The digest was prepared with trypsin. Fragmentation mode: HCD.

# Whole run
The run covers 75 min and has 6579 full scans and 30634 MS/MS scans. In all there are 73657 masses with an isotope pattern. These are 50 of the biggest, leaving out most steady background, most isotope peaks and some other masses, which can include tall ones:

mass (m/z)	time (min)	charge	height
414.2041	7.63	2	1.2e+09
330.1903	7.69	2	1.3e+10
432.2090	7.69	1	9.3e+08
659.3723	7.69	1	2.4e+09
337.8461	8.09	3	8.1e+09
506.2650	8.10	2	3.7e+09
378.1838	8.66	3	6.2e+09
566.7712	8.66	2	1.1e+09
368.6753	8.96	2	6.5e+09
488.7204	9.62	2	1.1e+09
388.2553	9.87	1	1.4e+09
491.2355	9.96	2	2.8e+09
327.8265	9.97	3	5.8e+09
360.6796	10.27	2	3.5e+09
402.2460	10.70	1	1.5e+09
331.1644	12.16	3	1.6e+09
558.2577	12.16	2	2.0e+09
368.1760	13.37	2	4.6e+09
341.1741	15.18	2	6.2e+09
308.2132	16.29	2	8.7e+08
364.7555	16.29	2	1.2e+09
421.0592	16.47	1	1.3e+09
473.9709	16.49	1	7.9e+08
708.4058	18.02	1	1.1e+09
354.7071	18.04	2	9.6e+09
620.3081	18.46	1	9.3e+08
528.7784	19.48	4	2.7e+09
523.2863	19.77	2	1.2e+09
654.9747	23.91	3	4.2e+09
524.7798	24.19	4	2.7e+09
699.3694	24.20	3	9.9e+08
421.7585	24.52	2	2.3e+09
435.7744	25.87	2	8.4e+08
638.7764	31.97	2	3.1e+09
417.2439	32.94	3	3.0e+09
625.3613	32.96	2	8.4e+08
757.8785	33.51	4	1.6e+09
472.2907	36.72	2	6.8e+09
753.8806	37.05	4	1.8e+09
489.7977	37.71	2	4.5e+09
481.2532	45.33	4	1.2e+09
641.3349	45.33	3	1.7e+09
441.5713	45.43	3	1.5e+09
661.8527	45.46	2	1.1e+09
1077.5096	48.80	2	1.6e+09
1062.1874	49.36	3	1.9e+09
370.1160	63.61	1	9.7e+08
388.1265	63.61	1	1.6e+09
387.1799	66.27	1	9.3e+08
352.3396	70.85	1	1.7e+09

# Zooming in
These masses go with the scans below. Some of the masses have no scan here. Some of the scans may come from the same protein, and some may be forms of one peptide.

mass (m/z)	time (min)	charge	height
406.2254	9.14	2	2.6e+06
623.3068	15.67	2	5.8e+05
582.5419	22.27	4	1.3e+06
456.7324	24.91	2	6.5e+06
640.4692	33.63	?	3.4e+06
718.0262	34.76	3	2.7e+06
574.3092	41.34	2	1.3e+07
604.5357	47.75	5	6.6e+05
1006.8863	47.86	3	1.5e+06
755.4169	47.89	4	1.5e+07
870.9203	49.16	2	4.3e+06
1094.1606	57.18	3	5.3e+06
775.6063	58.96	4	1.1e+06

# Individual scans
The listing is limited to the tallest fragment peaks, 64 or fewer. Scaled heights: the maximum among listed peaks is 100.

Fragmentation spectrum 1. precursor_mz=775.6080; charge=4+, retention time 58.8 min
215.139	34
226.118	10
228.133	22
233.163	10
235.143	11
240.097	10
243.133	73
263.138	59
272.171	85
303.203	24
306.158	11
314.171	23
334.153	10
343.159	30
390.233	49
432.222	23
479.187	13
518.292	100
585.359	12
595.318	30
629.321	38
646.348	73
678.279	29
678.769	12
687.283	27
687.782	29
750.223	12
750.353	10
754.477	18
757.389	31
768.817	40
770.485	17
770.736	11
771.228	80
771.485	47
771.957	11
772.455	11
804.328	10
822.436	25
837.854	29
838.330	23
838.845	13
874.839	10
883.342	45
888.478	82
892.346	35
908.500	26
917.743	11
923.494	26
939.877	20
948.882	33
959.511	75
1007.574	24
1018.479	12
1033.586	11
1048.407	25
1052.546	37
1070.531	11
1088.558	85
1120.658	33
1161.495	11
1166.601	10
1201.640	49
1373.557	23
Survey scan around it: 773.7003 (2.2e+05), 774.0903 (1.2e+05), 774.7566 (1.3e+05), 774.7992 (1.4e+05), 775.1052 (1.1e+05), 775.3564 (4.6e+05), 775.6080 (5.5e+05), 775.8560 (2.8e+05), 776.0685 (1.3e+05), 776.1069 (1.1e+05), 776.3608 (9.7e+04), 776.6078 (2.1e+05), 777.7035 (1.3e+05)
Peak identities:
* 303.203 = y(3) +GVK
* 390.233 = y(4) +S
* 518.292 = y(6) +GA
* 646.348 = y(7) +Q
* 888.478 = y(9) +LE
* 959.511 = y(10) +A
* 1088.558 = y(11) +E
* 1201.640 = y(12) +L
* 228.133 = b(2) +LN
* 343.159 = b(3) +D
* 1373.557 = b(13)
* 687.283 = b(13)^2
* 768.817 = b(14)^2 +Y
* 948.882 = b(17)^2 +C(+57.02)SI
* 629.321 = y(7)-NH3
* 757.389 = y(8)-H2O
* 678.279 = b(13)-H2O^2
* 678.769 = b(13)-NH3^2
* 883.342 = b(16)-H2O^2
* 939.877 = b(17)-H2O^2
* 215.139 = LE-CO internal
* 235.143 = VY-CO internal
* 243.133 = LE internal
* 263.138 = VY internal
* 314.171 = LEA internal
* 687.782 = b(13)^2 iso1
Sequences that fit: {"LNDAC(+57.02)C(+57.02)GTAHSSVYC(+57.02)SILEALEQGASGVK selected as M+2": 0.90}

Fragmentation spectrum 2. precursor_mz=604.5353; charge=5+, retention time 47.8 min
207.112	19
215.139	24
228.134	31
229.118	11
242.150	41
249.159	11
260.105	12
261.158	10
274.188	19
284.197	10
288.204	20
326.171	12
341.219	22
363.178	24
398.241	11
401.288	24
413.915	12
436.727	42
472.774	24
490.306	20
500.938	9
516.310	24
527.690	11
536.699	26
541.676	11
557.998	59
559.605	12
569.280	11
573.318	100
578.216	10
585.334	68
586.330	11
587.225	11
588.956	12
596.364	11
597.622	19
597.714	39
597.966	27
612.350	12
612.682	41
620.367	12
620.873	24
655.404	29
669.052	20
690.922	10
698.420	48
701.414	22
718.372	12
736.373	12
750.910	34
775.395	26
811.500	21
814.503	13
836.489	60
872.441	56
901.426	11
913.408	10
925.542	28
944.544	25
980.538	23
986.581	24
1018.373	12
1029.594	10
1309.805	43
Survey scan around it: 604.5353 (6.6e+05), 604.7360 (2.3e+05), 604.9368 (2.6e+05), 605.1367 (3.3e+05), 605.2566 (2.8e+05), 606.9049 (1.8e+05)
Peak identities:
* 288.204 = y(2) +IR
* 573.318 = y(5) +PGM
* 701.414 = y(6) +K
* 814.503 = y(7) +I
* 986.581 = y(9) +TA
* 1309.805 = y(12) +PLL
* 655.404 = y(12)^2
* 690.922 = y(13)^2 +A
* 836.489 = y(16)^2 +PGH
* 557.998 = y(16)^3
* 612.350 = y(17)^3 +Y
* 669.052 = y(19)^3 +GI
* 242.150 = b(2) +IQ
* 341.219 = b(3) +V
* 901.426 = b(9)
* 284.197 = LGI internal
* 363.178 = PGHA internal
Sequences that fit: {"IQVTGSEGELGIYPGHAPLLTAIKPGMIR": 0.99}

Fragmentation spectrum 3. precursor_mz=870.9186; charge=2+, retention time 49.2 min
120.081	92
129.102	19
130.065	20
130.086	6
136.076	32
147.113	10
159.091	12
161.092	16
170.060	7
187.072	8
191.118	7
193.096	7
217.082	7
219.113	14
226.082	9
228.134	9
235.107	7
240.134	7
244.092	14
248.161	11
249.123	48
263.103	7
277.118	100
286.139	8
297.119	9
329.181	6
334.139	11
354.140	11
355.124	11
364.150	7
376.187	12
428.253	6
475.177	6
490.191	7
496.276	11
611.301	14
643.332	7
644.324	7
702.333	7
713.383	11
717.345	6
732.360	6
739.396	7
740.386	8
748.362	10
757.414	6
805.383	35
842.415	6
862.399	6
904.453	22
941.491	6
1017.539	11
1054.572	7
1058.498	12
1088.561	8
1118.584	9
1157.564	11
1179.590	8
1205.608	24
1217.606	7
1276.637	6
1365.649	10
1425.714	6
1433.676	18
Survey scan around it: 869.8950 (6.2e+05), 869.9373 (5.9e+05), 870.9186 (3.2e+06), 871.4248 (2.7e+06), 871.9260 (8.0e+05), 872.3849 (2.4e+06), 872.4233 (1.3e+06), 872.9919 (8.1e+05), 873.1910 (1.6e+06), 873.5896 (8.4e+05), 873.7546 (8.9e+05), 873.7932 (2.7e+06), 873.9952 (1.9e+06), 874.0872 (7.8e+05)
Peak identities:
* 161.092 = y(2) +AA
* 1179.590 = y(11)
* 1365.649 = y(13) +GE
* 277.118 = b(2) +FE
* 376.187 = b(3) +V
* 732.360 = b(7)
* 1088.561 = b(10) +EKV
* 1217.606 = b(11) +E
* 1433.676 = b(13) +TD
* 717.345 = b(13)^2
* 249.123 = a(2)
* 862.399 = precursor-NH3^2
* 226.082 = GEG-H2O internal
* 244.092 = GEG internal
* 286.139 = EVG internal
* 334.139 = DFA internal
* 364.150 = TDF internal
* 428.253 = GIEK internal
* 120.081 = immonium F
Sequences that fit: {"FEVGEGIEKVETDFAA": 0.99}

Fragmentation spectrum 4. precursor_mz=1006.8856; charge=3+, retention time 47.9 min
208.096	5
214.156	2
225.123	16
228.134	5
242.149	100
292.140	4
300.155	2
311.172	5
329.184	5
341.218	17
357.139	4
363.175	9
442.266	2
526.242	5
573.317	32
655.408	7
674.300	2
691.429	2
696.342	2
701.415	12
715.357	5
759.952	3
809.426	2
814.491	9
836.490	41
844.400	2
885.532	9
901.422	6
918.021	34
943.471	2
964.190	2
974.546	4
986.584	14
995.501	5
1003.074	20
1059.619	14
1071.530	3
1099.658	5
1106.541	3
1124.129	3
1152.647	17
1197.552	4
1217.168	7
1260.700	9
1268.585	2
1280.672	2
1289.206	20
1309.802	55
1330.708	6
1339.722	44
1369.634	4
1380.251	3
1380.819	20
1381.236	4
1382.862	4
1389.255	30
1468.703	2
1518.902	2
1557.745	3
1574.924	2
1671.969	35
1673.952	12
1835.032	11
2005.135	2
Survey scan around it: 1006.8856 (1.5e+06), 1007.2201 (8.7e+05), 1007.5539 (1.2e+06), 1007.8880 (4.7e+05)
The same neutral mass as scan 2, in a different charge state and at about the same time. Shared peaks include that scan's b(9), y(5), y(6), y(7), y(9), y(12), y(12)^2 and y(16)^2.
Peak identities:
* 573.317 = y(5)
* 701.415 = y(6) +K
* 814.491 = y(7) +I
* 885.532 = y(8) +A
* 986.584 = y(9) +T
* 1099.658 = y(10) +L
* 1309.802 = y(12) +PL
* 655.408 = y(12)^2
* 1574.924 = y(15) +GHA
* 1671.969 = y(16) +P
* 836.490 = y(16)^2
* 1835.032 = y(17) +Y
* 918.021 = y(17)^2
* 2005.135 = y(19) +GI
* 1003.074 = y(19)^2
* 1059.619 = y(20)^2 +L
* 1124.129 = y(21)^2 +E
* 1152.647 = y(22)^2 +G
* 1217.168 = y(23)^2 +E
* 1260.700 = y(24)^2 +S
* 1289.206 = y(25)^2 +G
* 1339.722 = y(26)^2 +T
* 1389.255 = y(27)^2 +V
* 242.149 = b(2) +IQ
* 341.218 = b(3) +V
* 442.266 = b(4) +T
* 715.357 = b(7) +GSE
* 901.422 = b(9) +GE
* 1071.530 = b(11) +LG
* 1280.672 = y(25)-NH3^2
* 1330.708 = y(26)-H2O^2
* 1380.251 = y(27)-H2O^2
* 225.123 = b(2)-NH3
* 214.156 = a(2)
* 228.134 = QV internal
* 292.140 = PGH internal
* 300.155 = GEL internal
* 311.172 = QVT-H2O internal
* 329.184 = QVT internal
* 363.175 = PGHA internal
Sequences that fit: {"IQVTGSEGELGIYPGHAPLLTAIKPGMIR": 0.99}

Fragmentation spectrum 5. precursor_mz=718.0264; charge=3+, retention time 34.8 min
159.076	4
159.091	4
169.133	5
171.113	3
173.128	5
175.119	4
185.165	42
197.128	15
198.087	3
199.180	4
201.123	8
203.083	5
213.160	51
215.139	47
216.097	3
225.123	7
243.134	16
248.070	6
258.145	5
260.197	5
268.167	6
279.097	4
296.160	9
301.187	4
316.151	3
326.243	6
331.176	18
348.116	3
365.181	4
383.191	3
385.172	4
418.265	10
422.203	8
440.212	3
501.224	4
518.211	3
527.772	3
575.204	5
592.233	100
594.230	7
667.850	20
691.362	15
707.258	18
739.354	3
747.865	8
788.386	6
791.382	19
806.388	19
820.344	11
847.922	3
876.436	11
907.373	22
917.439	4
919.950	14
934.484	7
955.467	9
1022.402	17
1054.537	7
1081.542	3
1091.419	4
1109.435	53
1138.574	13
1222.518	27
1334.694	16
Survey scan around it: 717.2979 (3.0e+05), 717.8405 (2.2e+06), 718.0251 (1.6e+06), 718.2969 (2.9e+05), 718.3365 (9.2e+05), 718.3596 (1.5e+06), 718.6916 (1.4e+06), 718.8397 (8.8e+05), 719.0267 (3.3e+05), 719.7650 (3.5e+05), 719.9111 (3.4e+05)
Peak identities:
* 260.197 = y(2) +IK
* 418.265 = y(4) +GT
* 691.362 = y(7) +GTD
* 806.388 = y(8) +N(+0.98)
* 934.484 = y(9) +K
* 1081.542 = y(10) +F
* 1138.574 = y(11) +G
* 1334.694 = y(13) +PV
* 667.850 = y(13)^2
* 747.865 = y(14)^2 +C(+57.02)
* 791.382 = y(15)^2 +S
* 847.922 = y(16)^2 +L
* 876.436 = y(17)^2 +G
* 919.950 = y(18)^2 +S
* 955.467 = y(19)^2 +A
* 243.134 = b(2) +EL
* 201.123 = y(4)-NH3^2
* 258.145 = y(5)-H2O^2
* 739.354 = y(14)-NH3^2
* 225.123 = b(2)-H2O
* 296.160 = b(3)-H2O
* 383.191 = b(4)-H2O
* 440.212 = b(5)-H2O
* 215.139 = a(2)
* 198.087 = ASG-H2O internal
* 216.097 = ASG internal
Sequences that fit: {"ELASGLSC(+57.02)PVGFKN(+0.98)GTDGTIK": 0.99}

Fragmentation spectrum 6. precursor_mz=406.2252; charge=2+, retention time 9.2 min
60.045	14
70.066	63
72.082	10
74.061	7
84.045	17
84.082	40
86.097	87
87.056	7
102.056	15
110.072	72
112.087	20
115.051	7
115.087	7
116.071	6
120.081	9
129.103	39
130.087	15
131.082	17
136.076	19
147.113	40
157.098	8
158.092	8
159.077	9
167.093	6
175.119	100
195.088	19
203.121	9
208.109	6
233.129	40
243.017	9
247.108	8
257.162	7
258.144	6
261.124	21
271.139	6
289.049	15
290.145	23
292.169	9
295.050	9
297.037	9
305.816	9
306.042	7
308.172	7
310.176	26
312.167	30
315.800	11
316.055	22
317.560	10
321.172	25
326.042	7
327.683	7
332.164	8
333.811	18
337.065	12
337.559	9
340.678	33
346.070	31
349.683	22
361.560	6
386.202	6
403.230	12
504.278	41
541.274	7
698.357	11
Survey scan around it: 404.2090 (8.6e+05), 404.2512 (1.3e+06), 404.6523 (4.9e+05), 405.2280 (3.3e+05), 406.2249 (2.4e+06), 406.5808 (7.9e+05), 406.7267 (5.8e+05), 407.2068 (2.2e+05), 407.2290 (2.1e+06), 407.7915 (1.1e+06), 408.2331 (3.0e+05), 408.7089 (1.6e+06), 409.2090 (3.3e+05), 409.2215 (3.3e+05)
Peak identities:
* 175.119 = y(1) +R
* 403.230 = y(3) +VE
* 504.278 = y(4) +T
* 321.172 = y(5)^2 +H
* 698.357 = y(6) +G
* 349.683 = y(6)^2
* 308.172 = b(3) +IGH
* 158.092 = y(1)-NH3
* 386.202 = y(3)-NH3
* 312.167 = y(5)-H2O^2
* 340.678 = y(6)-H2O^2
* 72.082 = immonium V
* 74.061 = immonium T
* 84.045 = immonium E-H2O
* 86.097 = immonium L/I
* 102.056 = immonium E
* 110.072 = immonium H
* 112.087 = immonium R-NH3
Sequences that fit: {"IGHTVER": 0.98}

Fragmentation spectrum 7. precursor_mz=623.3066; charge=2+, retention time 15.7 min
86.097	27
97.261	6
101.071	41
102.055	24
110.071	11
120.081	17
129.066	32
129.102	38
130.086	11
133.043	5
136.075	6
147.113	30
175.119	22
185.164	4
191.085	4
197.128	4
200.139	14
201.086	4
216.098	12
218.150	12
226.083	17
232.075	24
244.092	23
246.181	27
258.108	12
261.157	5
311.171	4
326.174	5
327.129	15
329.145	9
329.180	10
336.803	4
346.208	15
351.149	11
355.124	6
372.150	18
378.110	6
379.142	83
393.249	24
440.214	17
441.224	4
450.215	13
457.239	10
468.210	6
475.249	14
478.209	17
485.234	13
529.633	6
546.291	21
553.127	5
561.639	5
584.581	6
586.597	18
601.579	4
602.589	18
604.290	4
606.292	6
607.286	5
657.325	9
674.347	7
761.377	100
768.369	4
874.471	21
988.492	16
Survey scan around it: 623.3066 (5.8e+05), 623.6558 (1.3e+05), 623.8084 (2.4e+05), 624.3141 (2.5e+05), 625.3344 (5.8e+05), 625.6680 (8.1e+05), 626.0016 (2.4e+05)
Peak identities:
* 147.113 = y(1) +K
* 218.150 = y(2) +A
* 346.208 = y(3) +Q
* 475.249 = y(4) +E
* 546.291 = y(5) +A
* 674.347 = y(6) +Q
* 874.471 = y(8) +VT
* 988.492 = y(9) +N
* 129.066 = b(2) +GA
* 258.108 = b(3) +E
* 372.150 = b(4) +N
* 129.102 = y(1)-H2O
* 130.086 = y(1)-NH3
* 200.139 = y(2)-H2O
* 329.180 = y(3)-NH3
* 457.239 = y(4)-H2O
* 657.325 = y(6)-NH3
* 355.124 = b(4)-NH3
* 101.071 = a(2)
* 329.145 = QAE internal
* 102.055 = immonium E
Sequences that fit: {"GAENVTQAEQAK": 0.99}

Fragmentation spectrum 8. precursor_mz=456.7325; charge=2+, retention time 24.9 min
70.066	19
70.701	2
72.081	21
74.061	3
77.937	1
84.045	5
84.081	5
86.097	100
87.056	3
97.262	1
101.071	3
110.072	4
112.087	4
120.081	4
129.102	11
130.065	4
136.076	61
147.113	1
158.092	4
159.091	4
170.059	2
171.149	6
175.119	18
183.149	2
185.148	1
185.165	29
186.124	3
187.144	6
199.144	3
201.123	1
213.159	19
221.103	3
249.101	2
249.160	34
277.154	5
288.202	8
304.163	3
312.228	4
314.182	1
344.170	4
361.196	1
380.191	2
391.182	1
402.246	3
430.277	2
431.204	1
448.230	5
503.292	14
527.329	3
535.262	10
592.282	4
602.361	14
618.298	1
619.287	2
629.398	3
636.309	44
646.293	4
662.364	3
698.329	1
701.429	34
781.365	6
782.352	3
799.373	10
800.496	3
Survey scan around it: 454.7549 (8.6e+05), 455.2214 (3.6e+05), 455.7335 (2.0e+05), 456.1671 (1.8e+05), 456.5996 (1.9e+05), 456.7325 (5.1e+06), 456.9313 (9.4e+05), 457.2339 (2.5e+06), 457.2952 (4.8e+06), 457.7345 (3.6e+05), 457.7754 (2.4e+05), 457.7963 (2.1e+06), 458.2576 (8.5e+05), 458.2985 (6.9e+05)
Peak identities:
* 175.119 = y(1) +R
* 361.196 = y(2) +W
* 448.230 = y(3) +S
* 535.262 = y(4) +S
* 636.309 = y(5) +T
* 799.373 = y(6) +Y
* 277.154 = b(2) +LY
* 158.092 = y(1)-NH3
* 344.170 = y(2)-NH3
* 431.204 = y(3)-NH3
* 618.298 = y(5)-H2O
* 619.287 = y(5)-NH3
* 781.365 = y(6)-H2O
* 782.352 = y(6)-NH3
* 391.182 = y(6)-H2O^2
* 249.160 = a(2)
* 74.061 = immonium T
* 86.097 = immonium L/I
* 112.087 = immonium R-NH3
* 136.076 = immonium Y
* 159.091 = immonium W
Sequences that fit: {"LYTSSWR": 0.99}

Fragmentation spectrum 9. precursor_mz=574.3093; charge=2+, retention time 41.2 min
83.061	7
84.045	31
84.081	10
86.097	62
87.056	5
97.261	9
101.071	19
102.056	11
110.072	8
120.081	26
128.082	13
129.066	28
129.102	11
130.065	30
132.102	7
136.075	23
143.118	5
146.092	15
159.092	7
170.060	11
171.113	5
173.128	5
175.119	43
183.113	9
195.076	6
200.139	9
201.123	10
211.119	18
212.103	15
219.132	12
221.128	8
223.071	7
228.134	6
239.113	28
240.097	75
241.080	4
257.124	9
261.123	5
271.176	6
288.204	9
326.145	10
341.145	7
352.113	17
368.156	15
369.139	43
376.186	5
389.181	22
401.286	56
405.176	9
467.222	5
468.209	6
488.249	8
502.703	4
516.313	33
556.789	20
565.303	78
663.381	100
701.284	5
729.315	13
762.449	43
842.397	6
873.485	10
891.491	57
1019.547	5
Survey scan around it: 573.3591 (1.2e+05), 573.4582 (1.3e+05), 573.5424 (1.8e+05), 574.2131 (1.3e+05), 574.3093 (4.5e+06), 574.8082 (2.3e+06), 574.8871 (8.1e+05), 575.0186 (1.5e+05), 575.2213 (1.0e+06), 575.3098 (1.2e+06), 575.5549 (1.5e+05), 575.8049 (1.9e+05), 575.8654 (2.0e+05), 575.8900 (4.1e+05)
Peak identities:
* 175.119 = y(1) +R
* 288.204 = y(2) +I
* 401.286 = y(3) +L
* 516.313 = y(4) +D
* 663.381 = y(5) +F
* 762.449 = y(6) +V
* 891.491 = y(7) +E
* 1019.547 = y(8) +Q
* 257.124 = b(2) +QQ
* 271.176 = y(2)-NH3
* 873.485 = y(7)-H2O
* 239.113 = b(2)-H2O
* 240.097 = b(2)-NH3
* 368.156 = b(3)-H2O
* 369.139 = b(3)-NH3
* 467.222 = b(4)-H2O
* 468.209 = b(4)-NH3
* 729.315 = b(6)-H2O
* 842.397 = b(7)-H2O
* 101.071 = a(1)
* 565.303 = precursor-H2O^2
* 376.186 = EVF internal
* 84.045 = immonium E-H2O
* 86.097 = immonium L/I
* 102.056 = immonium E
* 120.081 = immonium F
Sequences that fit: {"QQEVFDLIR": 0.99}

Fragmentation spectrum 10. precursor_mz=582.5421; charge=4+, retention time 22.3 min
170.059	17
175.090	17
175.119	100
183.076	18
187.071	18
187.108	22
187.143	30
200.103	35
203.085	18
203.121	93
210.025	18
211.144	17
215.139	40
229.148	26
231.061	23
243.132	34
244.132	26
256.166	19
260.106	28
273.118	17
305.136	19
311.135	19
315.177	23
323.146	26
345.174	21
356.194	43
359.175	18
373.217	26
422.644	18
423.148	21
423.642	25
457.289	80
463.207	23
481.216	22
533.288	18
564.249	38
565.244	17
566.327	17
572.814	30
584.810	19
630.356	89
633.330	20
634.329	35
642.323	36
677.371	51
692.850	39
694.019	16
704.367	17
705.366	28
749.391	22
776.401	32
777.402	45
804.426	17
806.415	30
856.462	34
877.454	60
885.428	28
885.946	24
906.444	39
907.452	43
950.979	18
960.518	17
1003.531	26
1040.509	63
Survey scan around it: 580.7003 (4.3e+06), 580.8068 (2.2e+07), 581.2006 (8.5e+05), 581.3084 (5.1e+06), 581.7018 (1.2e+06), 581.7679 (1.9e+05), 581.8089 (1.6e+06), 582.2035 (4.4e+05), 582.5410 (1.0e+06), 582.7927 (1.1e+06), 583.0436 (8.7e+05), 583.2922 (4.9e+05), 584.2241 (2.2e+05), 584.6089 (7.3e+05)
Peak identities:
* 175.119 = y(1) +R
* 457.289 = y(4) +PGK
* 229.148 = y(4)^2
* 677.371 = y(6) +GY
* 806.415 = y(7) +E
* 877.454 = y(8) +A
* 1040.509 = y(9) +Y
* 584.810 = y(10)^2 +K
* 642.323 = y(11)^2 +N(+0.98)
* 692.850 = y(12)^2 +T
* 749.391 = y(13)^2 +L
* 359.175 = b(3) +VMQ
* 203.121 = a(2)
* 273.118 = QGS internal
* 345.174 = TN(+0.98)K internal
Sequences that fit: {"VMQAQGSQLTN(+0.98)KYAEGYPGKR": 0.98}

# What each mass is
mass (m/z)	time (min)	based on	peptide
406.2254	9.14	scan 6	IGHTVER
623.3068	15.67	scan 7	GAENVTQAEQAK
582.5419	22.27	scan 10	VMQAQGSQLTN(+0.98)KYAEGYPGKR
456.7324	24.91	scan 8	LYTSSWR
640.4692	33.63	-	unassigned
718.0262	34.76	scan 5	ELASGLSC(+57.02)PVGFKN(+0.98)GTDGTIK
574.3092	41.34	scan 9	QQEVFDLIR
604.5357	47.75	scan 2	IQVTGSEGELGIYPGHAPLLTAIKPGMIR
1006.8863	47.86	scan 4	IQVTGSEGELGIYPGHAPLLTAIKPGMIR
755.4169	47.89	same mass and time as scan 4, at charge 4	IQVTGSEGELGIYPGHAPLLTAIKPGMIR
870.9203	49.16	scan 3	FEVGEGIEKVETDFAA
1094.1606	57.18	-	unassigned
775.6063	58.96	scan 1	LNDAC(+57.02)C(+57.02)GTAHSSVYC(+57.02)SILEALEQGASGVK selected as M+2